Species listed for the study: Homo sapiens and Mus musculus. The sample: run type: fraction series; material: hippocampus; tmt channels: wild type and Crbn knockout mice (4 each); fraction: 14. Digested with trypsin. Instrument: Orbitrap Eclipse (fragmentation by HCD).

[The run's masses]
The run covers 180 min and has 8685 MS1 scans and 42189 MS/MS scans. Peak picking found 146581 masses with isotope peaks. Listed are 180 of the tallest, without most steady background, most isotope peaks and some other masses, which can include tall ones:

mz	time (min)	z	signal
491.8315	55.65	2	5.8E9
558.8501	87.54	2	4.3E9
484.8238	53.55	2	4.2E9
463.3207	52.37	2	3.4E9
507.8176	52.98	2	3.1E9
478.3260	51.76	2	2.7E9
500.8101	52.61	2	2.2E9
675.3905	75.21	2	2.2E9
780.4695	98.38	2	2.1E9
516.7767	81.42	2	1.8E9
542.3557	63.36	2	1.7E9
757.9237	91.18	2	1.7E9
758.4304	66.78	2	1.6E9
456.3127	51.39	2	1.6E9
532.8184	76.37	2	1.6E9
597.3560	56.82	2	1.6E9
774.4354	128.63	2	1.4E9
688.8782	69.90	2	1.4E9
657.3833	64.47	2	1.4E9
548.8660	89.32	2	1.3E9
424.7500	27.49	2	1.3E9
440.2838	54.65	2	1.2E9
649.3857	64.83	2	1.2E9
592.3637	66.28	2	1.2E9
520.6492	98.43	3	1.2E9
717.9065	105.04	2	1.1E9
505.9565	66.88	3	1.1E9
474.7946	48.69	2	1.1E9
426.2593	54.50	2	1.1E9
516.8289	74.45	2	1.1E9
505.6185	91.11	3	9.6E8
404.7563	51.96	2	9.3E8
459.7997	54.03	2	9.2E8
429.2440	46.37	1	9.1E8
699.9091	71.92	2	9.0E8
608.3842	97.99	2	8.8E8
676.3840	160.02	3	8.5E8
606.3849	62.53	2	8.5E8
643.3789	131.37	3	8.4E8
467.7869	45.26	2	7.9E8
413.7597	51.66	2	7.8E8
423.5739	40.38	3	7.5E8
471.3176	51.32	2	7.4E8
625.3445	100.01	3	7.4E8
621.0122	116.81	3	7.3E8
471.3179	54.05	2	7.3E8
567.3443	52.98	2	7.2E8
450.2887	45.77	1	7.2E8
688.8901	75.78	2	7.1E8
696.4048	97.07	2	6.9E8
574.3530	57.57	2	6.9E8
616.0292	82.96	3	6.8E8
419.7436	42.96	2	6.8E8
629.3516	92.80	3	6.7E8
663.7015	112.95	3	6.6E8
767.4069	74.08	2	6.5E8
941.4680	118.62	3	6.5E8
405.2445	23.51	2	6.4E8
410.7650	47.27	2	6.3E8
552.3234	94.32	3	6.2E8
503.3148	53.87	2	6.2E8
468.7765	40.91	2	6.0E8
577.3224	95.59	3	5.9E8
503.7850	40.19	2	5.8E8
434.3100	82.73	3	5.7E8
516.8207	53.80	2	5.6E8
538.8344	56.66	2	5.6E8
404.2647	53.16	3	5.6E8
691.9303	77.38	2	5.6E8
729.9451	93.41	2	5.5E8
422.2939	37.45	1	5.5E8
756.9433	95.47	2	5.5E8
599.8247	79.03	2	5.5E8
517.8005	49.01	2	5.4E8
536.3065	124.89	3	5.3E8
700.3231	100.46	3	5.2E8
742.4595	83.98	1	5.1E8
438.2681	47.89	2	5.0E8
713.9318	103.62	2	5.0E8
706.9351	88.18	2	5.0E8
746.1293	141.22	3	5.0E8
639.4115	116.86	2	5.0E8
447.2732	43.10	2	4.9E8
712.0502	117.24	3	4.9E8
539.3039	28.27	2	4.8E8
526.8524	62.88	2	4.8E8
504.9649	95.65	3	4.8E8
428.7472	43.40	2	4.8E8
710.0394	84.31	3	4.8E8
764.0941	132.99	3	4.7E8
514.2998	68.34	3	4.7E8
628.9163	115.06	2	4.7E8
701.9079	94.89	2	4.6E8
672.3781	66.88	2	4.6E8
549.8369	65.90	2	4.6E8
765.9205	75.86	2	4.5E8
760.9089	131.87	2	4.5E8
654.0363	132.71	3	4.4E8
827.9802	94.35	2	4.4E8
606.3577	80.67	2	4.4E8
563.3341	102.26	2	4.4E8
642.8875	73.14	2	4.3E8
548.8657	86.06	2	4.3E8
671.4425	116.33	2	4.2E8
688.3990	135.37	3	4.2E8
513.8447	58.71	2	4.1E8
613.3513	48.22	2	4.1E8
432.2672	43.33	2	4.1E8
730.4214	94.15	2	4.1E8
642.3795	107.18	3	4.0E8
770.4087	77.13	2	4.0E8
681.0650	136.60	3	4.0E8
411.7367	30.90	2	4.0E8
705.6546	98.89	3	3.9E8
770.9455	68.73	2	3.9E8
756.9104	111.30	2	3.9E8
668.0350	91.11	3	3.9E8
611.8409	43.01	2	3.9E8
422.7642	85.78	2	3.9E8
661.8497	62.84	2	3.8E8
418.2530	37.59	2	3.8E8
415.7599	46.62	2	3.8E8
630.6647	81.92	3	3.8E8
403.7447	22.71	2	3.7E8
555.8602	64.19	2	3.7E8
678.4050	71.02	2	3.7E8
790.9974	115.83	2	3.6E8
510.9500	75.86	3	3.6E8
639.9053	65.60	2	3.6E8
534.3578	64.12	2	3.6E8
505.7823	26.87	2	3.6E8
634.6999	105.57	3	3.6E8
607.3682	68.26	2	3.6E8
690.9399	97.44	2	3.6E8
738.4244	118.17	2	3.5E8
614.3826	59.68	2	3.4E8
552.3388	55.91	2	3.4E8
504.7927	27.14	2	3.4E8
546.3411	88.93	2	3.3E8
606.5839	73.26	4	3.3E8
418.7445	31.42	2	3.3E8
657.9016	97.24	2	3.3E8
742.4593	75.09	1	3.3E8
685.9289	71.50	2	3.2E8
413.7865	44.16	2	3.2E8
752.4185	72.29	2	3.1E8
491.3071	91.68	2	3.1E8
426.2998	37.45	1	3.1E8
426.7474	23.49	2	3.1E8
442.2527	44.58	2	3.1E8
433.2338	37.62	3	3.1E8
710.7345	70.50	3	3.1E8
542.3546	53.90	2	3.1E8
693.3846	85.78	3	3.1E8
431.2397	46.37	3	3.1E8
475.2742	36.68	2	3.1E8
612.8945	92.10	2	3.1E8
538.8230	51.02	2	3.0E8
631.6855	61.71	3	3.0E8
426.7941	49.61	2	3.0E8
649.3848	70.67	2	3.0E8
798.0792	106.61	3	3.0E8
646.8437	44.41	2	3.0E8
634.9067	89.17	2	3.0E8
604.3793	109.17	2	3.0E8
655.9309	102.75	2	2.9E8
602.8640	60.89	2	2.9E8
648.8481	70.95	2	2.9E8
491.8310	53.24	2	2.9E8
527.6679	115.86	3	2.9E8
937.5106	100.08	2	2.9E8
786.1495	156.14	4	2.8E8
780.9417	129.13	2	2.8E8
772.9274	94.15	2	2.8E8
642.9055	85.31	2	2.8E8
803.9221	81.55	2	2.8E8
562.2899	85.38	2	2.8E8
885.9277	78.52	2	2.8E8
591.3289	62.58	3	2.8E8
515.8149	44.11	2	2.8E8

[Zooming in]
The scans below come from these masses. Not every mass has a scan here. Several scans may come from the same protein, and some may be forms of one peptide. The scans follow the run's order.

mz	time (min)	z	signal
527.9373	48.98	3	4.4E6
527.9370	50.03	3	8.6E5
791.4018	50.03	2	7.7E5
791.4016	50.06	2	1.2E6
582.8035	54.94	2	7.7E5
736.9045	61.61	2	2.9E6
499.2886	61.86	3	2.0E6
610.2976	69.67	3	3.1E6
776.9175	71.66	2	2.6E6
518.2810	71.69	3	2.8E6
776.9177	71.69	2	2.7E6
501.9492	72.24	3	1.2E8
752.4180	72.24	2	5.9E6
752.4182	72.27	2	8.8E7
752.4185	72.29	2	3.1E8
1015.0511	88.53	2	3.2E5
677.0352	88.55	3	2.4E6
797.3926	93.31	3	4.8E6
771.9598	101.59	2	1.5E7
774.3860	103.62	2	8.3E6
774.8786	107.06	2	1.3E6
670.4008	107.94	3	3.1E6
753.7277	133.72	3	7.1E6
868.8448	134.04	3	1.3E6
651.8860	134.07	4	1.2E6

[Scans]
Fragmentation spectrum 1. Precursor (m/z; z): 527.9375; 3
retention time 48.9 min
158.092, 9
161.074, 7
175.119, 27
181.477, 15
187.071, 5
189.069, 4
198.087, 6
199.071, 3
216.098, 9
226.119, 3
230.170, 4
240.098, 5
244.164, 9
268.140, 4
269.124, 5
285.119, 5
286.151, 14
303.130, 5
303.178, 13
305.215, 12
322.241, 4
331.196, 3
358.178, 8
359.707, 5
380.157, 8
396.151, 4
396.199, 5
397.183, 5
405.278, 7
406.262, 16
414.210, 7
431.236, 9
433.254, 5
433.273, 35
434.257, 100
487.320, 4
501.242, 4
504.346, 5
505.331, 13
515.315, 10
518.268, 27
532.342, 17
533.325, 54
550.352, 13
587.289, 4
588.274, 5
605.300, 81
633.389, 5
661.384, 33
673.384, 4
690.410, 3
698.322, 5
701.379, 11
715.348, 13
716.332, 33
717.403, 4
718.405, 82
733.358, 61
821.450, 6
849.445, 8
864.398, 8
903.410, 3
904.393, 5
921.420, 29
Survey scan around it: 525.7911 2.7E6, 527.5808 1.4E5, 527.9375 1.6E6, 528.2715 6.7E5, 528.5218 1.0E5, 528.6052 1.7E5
Candidates:
1) (+304.21)-Q(+0.98)VQGMQSSQQR, probability 80%
2) (+304.21)-QVQ(+0.98)GMQSSQQR, probability 20%
The doubt is over which residue is modified.
Fragment ions under the best match:
158.092: y1-NH3+
161.074: int(GM-CO)
175.119: y1+
189.069: int(GM)
198.087: int(QS-H2O)
216.098: int(QS)
285.119: int(QSS-H2O)
286.151: y2-NH3+
303.130: int(QSS)
303.178: y2+
305.215: cleaved tag
358.178: y6-H2O++
406.262: a1+
414.210: y3-NH3+
431.236: y3+
434.257: b1+
501.242: y4-NH3+
505.331: a2+
515.315: b2-H2O+
518.268: y4+
533.325: b2+
587.289: y5-H2O+
588.274: y5-NH3+
605.300: y5+
633.389: a3+
661.384: b3+
690.410: a4+
701.379: b4-NH3+
715.348: y6-H2O+
716.332: y6-NH3+
718.405: b4+
733.358: y6+
821.450: a5+
849.445: b5+
864.398: y7+
903.410: y8-H2O+
904.393: y8-NH3+
921.420: y8+

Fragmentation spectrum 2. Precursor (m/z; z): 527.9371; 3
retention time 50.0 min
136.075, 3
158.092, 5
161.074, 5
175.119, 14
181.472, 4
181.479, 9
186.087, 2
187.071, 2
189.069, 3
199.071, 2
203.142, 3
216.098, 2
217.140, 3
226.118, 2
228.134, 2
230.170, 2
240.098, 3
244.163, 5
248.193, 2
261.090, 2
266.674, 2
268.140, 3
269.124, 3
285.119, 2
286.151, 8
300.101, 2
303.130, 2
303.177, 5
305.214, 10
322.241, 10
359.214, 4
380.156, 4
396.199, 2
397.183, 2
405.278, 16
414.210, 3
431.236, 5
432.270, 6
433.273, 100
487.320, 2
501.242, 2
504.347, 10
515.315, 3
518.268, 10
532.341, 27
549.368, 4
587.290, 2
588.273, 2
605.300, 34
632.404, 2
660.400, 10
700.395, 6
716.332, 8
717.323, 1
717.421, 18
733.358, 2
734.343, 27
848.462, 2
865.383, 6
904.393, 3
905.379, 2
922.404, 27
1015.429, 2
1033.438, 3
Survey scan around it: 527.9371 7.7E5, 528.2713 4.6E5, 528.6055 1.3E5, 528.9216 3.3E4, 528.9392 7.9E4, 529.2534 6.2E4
Candidates:
1) (+304.21)-QVQGMQ(+0.98)SSQQR, probability 99%
Fragment ions:
158.092: y1-NH3+
161.074: int(GM-CO)
175.119: y1+
186.087: int(QG)
189.069: int(GM)
216.098: int(SQ)
228.134: int(VQ)
261.090: int(MQ(+0.98))
285.119: int(SSQ-H2O)
286.151: y2-NH3+
303.130: int(SSQ)
303.177: y2+
305.214: cleaved tag
405.278: a1+
414.210: y3-NH3+
431.236: y3+
433.273: b1+
501.242: y4-NH3+
504.347: a2+
515.315: b2-NH3+
518.268: y4+
532.341: b2+
587.290: y5-H2O+
588.273: y5-NH3+
605.300: y5+
632.404: a3+
660.400: b3+
700.395: b4-NH3+
716.332: y6-H2O+
717.421: b4+
734.343: y6+
848.462: b5+
865.383: y7+
904.393: y8-H2O+
905.379: y8-NH3+
922.404: y8+
1033.438: y9-NH3+

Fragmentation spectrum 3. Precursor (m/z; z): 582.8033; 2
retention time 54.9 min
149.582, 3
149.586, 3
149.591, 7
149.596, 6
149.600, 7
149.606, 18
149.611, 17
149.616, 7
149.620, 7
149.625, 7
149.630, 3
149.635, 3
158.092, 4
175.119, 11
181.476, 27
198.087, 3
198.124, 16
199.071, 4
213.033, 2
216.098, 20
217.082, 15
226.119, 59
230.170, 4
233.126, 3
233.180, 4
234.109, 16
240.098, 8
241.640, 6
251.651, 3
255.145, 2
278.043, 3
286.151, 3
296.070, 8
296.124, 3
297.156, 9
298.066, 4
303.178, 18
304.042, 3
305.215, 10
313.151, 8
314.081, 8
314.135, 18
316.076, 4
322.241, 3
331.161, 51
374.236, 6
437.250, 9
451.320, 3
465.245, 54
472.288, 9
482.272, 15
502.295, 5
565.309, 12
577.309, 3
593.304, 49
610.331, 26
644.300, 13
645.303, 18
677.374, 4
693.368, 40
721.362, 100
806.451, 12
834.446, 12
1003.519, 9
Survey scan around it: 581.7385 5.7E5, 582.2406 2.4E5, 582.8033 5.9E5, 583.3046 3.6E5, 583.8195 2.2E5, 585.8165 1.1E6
Candidates:
1) (+304.21)-C(+57.02)QQIPQS, probability 90%
Fragment ions:
198.124: int(PQ-CO)
216.098: y2-H2O+
217.082: y2-NH3+
226.119: int(PQ)
234.109: y2+
305.215: cleaved tag
313.151: y3-H2O+
314.135: y3-NH3+
331.161: y3+
437.250: a1+
465.245: b1+
565.309: a2+
593.304: b2+
693.368: a3+
721.362: b3+
806.451: a4+
834.446: b4+

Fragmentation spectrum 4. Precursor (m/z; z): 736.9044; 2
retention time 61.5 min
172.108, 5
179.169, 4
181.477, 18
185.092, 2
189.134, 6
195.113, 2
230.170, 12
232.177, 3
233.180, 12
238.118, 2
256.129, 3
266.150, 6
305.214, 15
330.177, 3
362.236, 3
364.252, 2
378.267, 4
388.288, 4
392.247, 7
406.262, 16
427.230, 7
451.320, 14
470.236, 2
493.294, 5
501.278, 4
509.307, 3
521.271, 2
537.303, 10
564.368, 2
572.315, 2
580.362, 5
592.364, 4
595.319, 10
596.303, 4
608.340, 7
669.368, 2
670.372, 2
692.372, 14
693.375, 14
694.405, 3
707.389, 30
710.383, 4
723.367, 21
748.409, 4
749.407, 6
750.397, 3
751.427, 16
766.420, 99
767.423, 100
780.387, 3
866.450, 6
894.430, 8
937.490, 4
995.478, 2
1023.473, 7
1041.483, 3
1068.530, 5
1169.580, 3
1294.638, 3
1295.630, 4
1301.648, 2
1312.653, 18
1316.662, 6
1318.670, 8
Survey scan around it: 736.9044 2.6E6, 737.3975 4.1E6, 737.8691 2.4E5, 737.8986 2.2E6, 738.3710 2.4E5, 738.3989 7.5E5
Candidates:
1) (+304.21)-STVDPPAPSAGR(+14.02), probability 90%
Fragment ions:
172.108: y1-NH3+
189.134: y1+
238.118: int(APS-H2O)
256.129: int(APS)
266.150: int(PPA)
305.214: cleaved tag
364.252: a1+
392.247: b1+
493.294: b2+
501.278: y5+
521.271: int(PPAPSA)
564.368: a3+
572.315: y6+
592.364: b3+
669.368: y7+
707.389: b4+
748.409: y8-H2O+
766.420: y8+

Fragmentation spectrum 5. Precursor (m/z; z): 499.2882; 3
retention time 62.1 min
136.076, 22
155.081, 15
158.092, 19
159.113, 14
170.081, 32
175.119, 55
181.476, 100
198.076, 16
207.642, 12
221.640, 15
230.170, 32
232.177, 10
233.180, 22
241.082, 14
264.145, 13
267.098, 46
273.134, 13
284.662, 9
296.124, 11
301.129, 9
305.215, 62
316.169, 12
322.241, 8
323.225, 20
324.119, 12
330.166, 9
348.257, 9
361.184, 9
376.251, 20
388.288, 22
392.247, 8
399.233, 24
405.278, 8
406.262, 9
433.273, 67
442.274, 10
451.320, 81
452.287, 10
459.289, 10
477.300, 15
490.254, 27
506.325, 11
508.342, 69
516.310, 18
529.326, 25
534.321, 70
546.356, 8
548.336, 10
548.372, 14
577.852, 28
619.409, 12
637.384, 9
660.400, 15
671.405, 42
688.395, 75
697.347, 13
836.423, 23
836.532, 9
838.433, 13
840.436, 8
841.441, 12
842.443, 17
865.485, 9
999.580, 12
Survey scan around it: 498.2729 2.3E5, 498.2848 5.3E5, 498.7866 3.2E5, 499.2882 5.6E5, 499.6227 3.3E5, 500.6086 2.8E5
Candidates:
1) (+304.21)-QTPGHYGK(+304.21), probability 99%
Fragment ions:
136.076: imm. Y
305.215: cleaved tag
405.278: a1+
433.273: b1+
451.320: y1+
506.325: a2+
508.342: y2+
516.310: b2-H2O+
534.321: b2+
660.400: a4+
671.405: y3+
688.395: b4+
865.485: y5+

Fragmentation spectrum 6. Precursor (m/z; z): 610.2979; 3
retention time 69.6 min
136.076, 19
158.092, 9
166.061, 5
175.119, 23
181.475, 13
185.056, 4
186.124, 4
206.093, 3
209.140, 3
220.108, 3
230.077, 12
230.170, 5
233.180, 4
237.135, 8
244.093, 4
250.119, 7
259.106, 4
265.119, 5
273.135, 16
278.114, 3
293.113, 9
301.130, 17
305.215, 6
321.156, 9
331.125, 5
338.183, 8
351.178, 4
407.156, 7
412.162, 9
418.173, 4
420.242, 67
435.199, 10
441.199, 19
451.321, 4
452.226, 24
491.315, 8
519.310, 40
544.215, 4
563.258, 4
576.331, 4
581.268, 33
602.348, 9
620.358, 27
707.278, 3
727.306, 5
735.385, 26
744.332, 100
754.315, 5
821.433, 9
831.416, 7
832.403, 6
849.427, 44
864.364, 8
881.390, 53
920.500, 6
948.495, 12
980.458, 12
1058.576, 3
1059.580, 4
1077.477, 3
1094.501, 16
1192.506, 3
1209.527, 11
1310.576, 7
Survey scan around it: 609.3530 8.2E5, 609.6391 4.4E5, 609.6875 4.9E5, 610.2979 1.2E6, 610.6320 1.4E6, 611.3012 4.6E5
Candidates:
1) (+304.21)-DVTN(+0.98)NVHYENYR, probability 99%
Fragment ions:
136.076: imm. Y
158.092: y1-NH3+
175.119: y1+
209.140: int(VH-CO)
230.077: int(N(+0.98)N)
237.135: int(VH)
244.093: int(EN)
250.119: int(NY-CO)
265.119: int(YE-CO)
273.135: int(HY-CO)
278.114: int(NY)
293.113: int(YE)
301.130: int(HY)
305.215: cleaved tag
321.156: y2-NH3+
331.125: int(TN(+0.98)N)
338.183: y2+
351.178: int(NVH)
407.156: int(YEN)
420.242: b1+
435.199: y3-NH3+
441.199: y6++
452.226: y3+
491.315: a2+
519.310: b2+
544.215: int(HYEN)
563.258: y4-H2O+
581.268: y4+
602.348: b3-H2O+
620.358: b3+
727.306: y5-NH3+
735.385: b4+
744.332: y5+
821.433: a5+
831.416: b5-H2O+
832.403: b5-NH3+
849.427: b5+
864.364: y6-NH3+
881.390: y6+
920.500: a6+
948.495: b6+
980.458: y7+
1077.477: y8-NH3+
1094.501: y8+
1192.506: y9-NH3+
1209.527: y9+
1310.576: y10+

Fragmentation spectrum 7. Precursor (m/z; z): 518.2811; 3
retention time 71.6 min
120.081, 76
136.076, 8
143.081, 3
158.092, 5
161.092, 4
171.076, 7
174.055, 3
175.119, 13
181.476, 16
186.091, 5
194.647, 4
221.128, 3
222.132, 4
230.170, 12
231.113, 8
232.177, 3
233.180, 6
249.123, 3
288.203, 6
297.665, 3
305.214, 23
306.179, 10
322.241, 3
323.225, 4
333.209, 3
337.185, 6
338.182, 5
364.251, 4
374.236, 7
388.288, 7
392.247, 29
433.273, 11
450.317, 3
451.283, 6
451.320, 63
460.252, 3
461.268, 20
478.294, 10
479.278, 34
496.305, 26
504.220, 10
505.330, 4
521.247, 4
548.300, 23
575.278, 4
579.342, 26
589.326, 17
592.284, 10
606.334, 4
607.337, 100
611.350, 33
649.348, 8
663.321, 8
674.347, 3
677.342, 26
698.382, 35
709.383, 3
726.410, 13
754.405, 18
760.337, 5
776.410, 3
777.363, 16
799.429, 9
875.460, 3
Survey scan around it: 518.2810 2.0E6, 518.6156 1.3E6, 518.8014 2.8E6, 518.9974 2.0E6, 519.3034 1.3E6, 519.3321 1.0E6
Candidates:
1) (+304.21)-SSQFTSC(+57.02)K(+304.21), probability 99%
Fragment ions:
120.081: imm. F
221.128: int(FT-CO)
231.113: int(FT-H2O)
249.123: int(FT)
297.665: y2-NH3++
305.214: cleaved tag
306.179: y2++
364.251: a1+
392.247: b1+
451.283: a2+
451.320: y1+
461.268: b2-H2O+
479.278: b2+
579.342: a3+
589.326: b3-H2O+
607.337: b3+
611.350: y2+
698.382: y3+
726.410: a4+
754.405: b4+
799.429: y4+

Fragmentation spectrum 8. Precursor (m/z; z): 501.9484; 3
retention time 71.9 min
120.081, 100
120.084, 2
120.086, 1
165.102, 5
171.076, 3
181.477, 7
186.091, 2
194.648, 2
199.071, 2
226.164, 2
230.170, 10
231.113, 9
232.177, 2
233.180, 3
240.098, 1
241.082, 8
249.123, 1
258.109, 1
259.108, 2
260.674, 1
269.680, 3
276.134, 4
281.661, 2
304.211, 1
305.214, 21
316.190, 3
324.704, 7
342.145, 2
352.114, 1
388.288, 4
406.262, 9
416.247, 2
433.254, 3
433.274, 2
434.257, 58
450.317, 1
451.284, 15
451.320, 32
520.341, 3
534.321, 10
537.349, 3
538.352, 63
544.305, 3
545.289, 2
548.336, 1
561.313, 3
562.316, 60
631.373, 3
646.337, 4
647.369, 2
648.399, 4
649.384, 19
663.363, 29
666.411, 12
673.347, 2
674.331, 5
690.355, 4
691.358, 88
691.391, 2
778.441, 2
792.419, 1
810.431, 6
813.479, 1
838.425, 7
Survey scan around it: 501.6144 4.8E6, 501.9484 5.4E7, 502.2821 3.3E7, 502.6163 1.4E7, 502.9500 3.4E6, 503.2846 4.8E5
Candidates:
1) (+304.21)-EQEFQSK(+304.21), probability 99%
Fragment ions:
120.081: imm. F
226.164: y1++
240.098: int(QE-H2O)
258.109: int(QE)
260.674: y2-H2O++
269.680: y2++
276.134: int(FQ)
305.214: cleaved tag
324.704: y3-H2O++
406.262: a1+
434.257: b1+
451.320: y1+
520.341: y2-H2O+
534.321: a2+
538.352: y2+
544.305: b2-H2O+
545.289: b2-NH3+
562.316: b2+
648.399: y3-H2O+
649.384: y3-NH3+
663.363: a3+
666.411: y3+
673.347: b3-H2O+
674.331: b3-NH3+
691.358: b3+
810.431: a4+
813.479: y4+
838.425: b4+

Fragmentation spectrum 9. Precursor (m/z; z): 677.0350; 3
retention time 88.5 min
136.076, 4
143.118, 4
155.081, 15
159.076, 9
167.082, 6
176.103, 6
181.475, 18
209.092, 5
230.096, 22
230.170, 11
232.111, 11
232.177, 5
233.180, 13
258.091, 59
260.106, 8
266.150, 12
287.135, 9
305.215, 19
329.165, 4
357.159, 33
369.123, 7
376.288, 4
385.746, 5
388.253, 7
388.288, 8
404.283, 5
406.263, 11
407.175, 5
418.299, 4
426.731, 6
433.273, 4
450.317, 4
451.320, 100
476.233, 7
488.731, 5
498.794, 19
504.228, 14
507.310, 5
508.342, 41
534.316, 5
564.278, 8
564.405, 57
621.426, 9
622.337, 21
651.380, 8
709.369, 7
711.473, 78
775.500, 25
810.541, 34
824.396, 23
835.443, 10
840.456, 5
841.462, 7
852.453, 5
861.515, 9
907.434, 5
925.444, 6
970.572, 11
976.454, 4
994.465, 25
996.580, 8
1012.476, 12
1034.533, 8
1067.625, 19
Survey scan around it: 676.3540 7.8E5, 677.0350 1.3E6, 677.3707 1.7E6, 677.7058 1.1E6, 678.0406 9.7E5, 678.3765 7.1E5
Candidates:
1) (+304.21)-TTDSDTSIEPGLGK(+304.21), probability 99%
Fragment ions:
305.215: cleaved tag
388.253: y5++
406.263: b1+
451.320: y1+
507.310: b2+
508.342: y2+
621.426: y3+
622.337: b3+
709.369: b4+
775.500: y5+
824.396: b5+
907.434: b6-H2O+
925.444: b6+
994.465: b7-H2O+
1012.476: b7+

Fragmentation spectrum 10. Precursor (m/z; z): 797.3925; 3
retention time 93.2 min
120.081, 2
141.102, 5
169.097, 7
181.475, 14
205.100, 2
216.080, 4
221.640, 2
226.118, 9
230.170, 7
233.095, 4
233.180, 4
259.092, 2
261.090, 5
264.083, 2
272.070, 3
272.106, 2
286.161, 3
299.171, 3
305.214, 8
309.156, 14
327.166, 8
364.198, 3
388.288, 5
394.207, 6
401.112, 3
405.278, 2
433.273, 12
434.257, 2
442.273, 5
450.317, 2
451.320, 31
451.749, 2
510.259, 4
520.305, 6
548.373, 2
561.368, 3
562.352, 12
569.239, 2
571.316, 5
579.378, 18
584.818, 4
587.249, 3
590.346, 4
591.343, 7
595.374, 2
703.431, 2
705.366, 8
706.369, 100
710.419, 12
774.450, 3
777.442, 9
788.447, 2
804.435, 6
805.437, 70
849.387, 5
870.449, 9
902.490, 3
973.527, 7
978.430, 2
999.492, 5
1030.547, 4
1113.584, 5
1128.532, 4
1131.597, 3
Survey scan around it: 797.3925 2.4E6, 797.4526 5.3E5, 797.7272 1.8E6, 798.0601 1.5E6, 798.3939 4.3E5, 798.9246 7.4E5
Candidates:
1) (+304.21)-QSADVPAGTMEEC(+57.02)MQK(+304.21), probability 99%
Fragment ions:
141.102: int(PA-CO)
169.097: int(PA)
205.100: int(TM-CO)
226.118: int(PAG)
233.095: int(TM)
259.092: int(EE)
261.090: int(ME)
305.214: cleaved tag
327.166: int(PAGT)
405.278: a1+
433.273: b1+
451.320: y1+
520.305: b2+
561.368: y2-H2O+
562.352: y2-NH3+
579.378: y2+
587.249: int(PAGTME)
591.343: b3+
706.369: b4+
710.419: y3+
777.442: a5+
805.437: b5+
870.449: y4+
902.490: b6+
973.527: b7+
999.492: y5+
1030.547: b8+
1113.584: b9-H2O+
1128.532: y6+
1131.597: b9+

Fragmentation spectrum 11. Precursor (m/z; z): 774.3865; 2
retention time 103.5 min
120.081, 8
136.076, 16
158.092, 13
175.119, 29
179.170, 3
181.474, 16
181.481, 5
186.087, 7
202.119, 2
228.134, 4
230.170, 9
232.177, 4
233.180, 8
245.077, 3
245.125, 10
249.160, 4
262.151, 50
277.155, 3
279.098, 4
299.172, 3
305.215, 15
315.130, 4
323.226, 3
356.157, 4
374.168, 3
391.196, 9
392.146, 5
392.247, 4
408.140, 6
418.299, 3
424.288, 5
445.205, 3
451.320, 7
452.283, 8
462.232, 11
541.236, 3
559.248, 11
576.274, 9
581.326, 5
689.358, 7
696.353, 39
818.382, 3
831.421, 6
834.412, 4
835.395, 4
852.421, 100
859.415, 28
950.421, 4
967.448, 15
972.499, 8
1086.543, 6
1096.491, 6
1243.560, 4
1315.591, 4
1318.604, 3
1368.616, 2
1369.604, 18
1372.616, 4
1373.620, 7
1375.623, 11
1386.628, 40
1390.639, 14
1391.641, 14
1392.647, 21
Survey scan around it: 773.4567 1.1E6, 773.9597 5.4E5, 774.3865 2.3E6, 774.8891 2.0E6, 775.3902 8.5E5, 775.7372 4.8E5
Candidates:
1) (+304.21)-FEDYLNAESR, probability 99%
Fragment ions:
120.081: imm. F
136.076: imm. Y
158.092: y1-NH3+
175.119: y1+
186.087: int(NA)
228.134: int(LN)
245.077: int(ED)
245.125: y2-NH3+
249.160: int(YL-CO)
262.151: y2+
277.155: int(YL)
279.098: int(DY)
299.172: int(LNA)
305.215: cleaved tag
315.130: int(NAE)
374.168: y3-NH3+
391.196: y3+
408.140: int(EDY)
424.288: a1+
445.205: y4-NH3+
452.283: b1+
462.232: y4+
559.248: y5-NH3+
576.274: y5+
581.326: b2+
689.358: y6+
696.353: b3+
831.421: a4+
834.412: y7-H2O+
835.395: y7-NH3+
852.421: y7+
859.415: b4+
950.421: y8-NH3+
967.448: y8+
972.499: b5+
1086.543: b6+
1096.491: y9+

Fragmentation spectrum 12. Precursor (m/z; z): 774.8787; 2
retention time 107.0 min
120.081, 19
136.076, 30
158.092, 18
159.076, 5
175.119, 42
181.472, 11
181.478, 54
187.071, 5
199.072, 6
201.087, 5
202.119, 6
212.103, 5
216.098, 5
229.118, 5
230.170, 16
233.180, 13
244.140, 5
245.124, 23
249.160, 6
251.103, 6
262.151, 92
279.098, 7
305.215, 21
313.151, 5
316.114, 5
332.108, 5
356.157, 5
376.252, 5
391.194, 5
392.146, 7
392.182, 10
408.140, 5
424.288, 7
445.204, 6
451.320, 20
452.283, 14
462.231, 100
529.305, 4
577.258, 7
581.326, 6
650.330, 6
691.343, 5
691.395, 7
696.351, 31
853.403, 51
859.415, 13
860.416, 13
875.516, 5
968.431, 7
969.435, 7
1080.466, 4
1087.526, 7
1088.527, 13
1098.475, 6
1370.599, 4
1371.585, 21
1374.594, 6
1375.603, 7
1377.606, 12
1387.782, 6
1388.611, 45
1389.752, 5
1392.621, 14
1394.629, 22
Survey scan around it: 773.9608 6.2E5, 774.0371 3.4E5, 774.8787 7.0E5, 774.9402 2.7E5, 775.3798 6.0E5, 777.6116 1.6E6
Compared with scan 11, this peptide measures about 0.98 Da heavier. The peaks in common include scan 11's b1+, b2+, b3+, b4+, y1+, y2+, y3+ and y4+. Shifted by that mass: that scan's b6+ to 1087.526, y5+ to 577.258, y7+ to 853.403, y8+ to 968.431.
Candidates:
1) (+304.21)-FEDYLN(+0.98)AESR, probability 99%
Fragment ions:
120.081: imm. F
136.076: imm. Y
158.092: y1-NH3+
159.076: int(N(+0.98)A-CO)
175.119: y1+
187.071: int(N(+0.98)A)
201.087: int(AE)
229.118: int(LN(+0.98))
244.140: y2-H2O+
245.124: y2-NH3+
251.103: int(DY-CO)
262.151: y2+
279.098: int(DY)
305.215: cleaved tag
316.114: int(N(+0.98)AE)
391.194: y3+
392.182: int(DYL)
408.140: int(EDY)
424.288: a1+
445.204: y4-NH3+
452.283: b1+
462.231: y4+
577.258: y5+
581.326: b2+
696.351: b3+
853.403: y7+
859.415: b4+
860.416: b4+ 13C
968.431: y8+
969.435: y8+ 13C
1087.526: b6+

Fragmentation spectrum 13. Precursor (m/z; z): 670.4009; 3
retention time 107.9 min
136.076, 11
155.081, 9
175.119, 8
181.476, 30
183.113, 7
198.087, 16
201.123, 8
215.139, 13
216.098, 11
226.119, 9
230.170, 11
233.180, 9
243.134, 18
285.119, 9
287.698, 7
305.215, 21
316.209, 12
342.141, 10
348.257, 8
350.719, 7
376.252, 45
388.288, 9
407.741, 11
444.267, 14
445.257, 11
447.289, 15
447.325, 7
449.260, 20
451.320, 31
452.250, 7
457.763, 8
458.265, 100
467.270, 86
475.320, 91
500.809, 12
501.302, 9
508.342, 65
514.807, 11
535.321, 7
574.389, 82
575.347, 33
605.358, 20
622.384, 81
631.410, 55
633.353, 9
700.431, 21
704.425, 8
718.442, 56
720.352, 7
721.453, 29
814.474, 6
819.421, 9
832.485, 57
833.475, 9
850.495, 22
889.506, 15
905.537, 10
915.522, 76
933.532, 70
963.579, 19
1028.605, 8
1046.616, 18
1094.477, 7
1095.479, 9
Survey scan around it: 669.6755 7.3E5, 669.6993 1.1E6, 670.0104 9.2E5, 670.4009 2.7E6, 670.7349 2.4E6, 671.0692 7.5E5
Candidates:
1) (+304.21)-AVVGSNTIIEVNGK(+304.21), probability 99%
Fragment ions:
198.087: int(NT-H2O)
215.139: int(TI)
216.098: int(NT)
243.134: int(IE)
305.215: cleaved tag
348.257: a1+
376.252: b1+
447.325: a2+
451.320: y1+
475.320: b2+
508.342: y2+
574.389: b3+
605.358: y3-NH3+
622.384: y3+
631.410: b4+
700.431: b5-H2O+
704.425: y4-NH3+
718.442: b5+
721.453: y4+
814.474: b6-H2O+
832.485: b6+
833.475: y5-NH3+
850.495: y5+
905.537: a7+
915.522: b7-H2O+
933.532: b7+
963.579: y6+
1028.605: b8-H2O+
1046.616: b8+

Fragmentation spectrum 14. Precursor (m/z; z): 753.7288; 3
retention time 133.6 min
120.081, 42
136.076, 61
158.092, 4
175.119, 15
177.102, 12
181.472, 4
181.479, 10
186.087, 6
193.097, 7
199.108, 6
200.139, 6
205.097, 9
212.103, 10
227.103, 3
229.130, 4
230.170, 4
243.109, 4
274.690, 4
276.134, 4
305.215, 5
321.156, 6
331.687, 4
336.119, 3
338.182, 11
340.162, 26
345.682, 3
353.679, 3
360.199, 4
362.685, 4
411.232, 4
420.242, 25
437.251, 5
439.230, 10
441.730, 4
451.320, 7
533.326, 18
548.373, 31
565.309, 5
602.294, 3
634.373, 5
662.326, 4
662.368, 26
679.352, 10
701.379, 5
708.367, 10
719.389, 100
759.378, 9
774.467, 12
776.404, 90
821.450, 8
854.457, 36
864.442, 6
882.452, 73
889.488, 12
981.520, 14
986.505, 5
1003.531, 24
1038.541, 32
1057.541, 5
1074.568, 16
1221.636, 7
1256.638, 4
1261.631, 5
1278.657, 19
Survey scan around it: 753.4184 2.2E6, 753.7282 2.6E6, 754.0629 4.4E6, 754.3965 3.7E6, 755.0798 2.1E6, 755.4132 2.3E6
Candidates:
1) (+304.21)-N(+0.98)LEGYVGFANLPNQVYR, probability 99%
Fragment ions:
120.081: imm. F
136.076: imm. Y
158.092: y1-NH3+
175.119: y1+
177.102: int(GF-CO)
186.087: int(AN)
205.097: int(GF)
212.103: int(PN)
243.109: int(NQ)
276.134: int(GFA)
305.215: cleaved tag
321.156: y2-NH3+
338.182: y2+
340.162: int(PNQ)
420.242: b1+
437.251: y3+
439.230: int(NLPN)
533.326: b2+
565.309: y4+
602.294: int(PNQVY)
634.373: a3+
662.326: y5-NH3+
662.368: b3+
679.352: y5+
701.379: b4-H2O+
719.389: b4+
759.378: y6-NH3+
776.404: y6+
854.457: a5+
864.442: b5-H2O+
882.452: b5+
889.488: y7+
981.520: b6+
986.505: y8-NH3+
1003.531: y8+
1038.541: b7+
1057.541: y9-NH3+
1074.568: y9+
1221.636: y10+
1256.638: b9+
1261.631: y11-NH3+
1278.657: y11+

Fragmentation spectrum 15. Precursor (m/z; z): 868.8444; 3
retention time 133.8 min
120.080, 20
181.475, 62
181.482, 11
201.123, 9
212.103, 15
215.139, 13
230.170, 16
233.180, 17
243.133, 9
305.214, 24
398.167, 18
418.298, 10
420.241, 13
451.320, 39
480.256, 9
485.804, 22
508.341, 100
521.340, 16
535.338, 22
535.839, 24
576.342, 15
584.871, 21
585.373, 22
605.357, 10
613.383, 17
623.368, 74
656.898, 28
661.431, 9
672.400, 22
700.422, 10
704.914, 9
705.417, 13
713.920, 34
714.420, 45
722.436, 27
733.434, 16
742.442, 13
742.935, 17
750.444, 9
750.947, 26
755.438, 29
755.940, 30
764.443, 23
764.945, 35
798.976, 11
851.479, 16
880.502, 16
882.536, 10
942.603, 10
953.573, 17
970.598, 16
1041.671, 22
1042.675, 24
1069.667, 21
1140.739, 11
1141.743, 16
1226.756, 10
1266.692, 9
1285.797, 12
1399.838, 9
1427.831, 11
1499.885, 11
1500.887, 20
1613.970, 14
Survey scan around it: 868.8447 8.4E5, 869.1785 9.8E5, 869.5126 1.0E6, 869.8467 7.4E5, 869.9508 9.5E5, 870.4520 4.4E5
Candidates:
1) (+304.21)-DRLPLAVVGSNTIIEVN(+0.98)GK(+304.21), probability 99%
Fragment ions:
215.139: int(TI)
243.133: int(IE)
305.214: cleaved tag
420.241: b1+
451.320: y1+
485.804: b6++
508.341: y2+
535.338: b7++
535.839: b7++ 13C
576.342: b2+
584.871: b8++
585.373: b8++ 13C
605.357: y3-H2O+
613.383: b9++
623.368: y3+
656.898: b10++
661.431: a3+
672.400: b3-NH3+
704.914: b11-H2O++
705.417: y4-NH3+
713.920: b11++
714.420: b11++ 13C
722.436: y4+
755.438: b12-H2O++
755.940: b12-H2O++ 13C
764.443: b12++
764.945: b12++ 13C
851.479: y5+
882.536: b5-NH3+
942.603: a6+
953.573: b6-NH3+
970.598: b6+
1041.671: a7+
1042.675: a7+ 13C
1069.667: b7+

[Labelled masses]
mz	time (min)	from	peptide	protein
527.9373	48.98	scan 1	(+304.21)-Q(+0.98)VQGMQSSQQR (site uncertain)	Atp6v1g2
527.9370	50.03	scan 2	(+304.21)-QVQGMQ(+0.98)SSQQR	Atp6v1g2
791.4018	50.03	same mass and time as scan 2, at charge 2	(+304.21)-QVQGMQ(+0.98)SSQQR	Atp6v1g2
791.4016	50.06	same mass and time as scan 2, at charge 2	(+304.21)-QVQGMQ(+0.98)SSQQR	Atp6v1g2
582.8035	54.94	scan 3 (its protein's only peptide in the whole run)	(+304.21)-C(+57.02)QQIPQS	Mvb12b (rests on one peptide)
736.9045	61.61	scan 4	(+304.21)-STVDPPAPSAGR(+14.02)	Cct7
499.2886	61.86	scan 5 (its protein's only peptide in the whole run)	(+304.21)-QTPGHYGK(+304.21)	Shisa6 (or a close relative) (rests on one peptide)
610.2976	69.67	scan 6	(+304.21)-DVTN(+0.98)NVHYENYR	Septin7
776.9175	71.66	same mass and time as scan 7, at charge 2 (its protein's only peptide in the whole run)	(+304.21)-SSQFTSC(+57.02)K(+304.21)	Spon1 (rests on one peptide)
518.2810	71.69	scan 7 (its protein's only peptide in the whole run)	(+304.21)-SSQFTSC(+57.02)K(+304.21)	Spon1 (rests on one peptide)
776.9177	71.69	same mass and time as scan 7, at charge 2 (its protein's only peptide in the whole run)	(+304.21)-SSQFTSC(+57.02)K(+304.21)	Spon1 (rests on one peptide)
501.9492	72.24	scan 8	(+304.21)-EQEFQSK(+304.21)	Atp6v1g2
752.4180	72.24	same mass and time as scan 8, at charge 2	(+304.21)-EQEFQSK(+304.21)	Atp6v1g2
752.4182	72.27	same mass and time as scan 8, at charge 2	(+304.21)-EQEFQSK(+304.21)	Atp6v1g2
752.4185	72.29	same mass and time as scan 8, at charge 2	(+304.21)-EQEFQSK(+304.21)	Atp6v1g2
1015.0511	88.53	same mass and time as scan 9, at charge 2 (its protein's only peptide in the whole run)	(+304.21)-TTDSDTSIEPGLGK(+304.21)	Hrh1 (rests on one peptide)
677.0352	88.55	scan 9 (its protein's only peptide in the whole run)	(+304.21)-TTDSDTSIEPGLGK(+304.21)	Hrh1 (rests on one peptide)
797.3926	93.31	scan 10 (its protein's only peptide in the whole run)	(+304.21)-QSADVPAGTMEEC(+57.02)MQK(+304.21)	Dnajc24 (rests on one peptide)
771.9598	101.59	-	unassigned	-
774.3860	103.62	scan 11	(+304.21)-FEDYLNAESR	Septin7
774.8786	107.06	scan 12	(+304.21)-FEDYLN(+0.98)AESR	Septin7
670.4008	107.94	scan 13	(+304.21)-AVVGSNTIIEVNGK(+304.21)	Septin7
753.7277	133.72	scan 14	(+304.21)-N(+0.98)LEGYVGFANLPNQVYR	Septin7
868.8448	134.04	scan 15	(+304.21)-DRLPLAVVGSNTIIEVN(+0.98)GK(+304.21)	Septin7
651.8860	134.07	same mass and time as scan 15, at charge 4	(+304.21)-DRLPLAVVGSNTIIEVN(+0.98)GK(+304.21)	Septin7

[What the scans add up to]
- Scans 1, 2 and 8: 2 peptides of V-type proton ATPase subunit G 2 (Atp6v1g2, Q9WTT4). These scans cover residues 52-58 and 80-90 of its 118 residues.
- Scans 6, 11, 12, 13, 14 and 15: 5 peptides of Septin-7 (Septin7, O55131). These scans cover residues 25-41, 137-146, 241-259 and 298-309 of its 436 residues.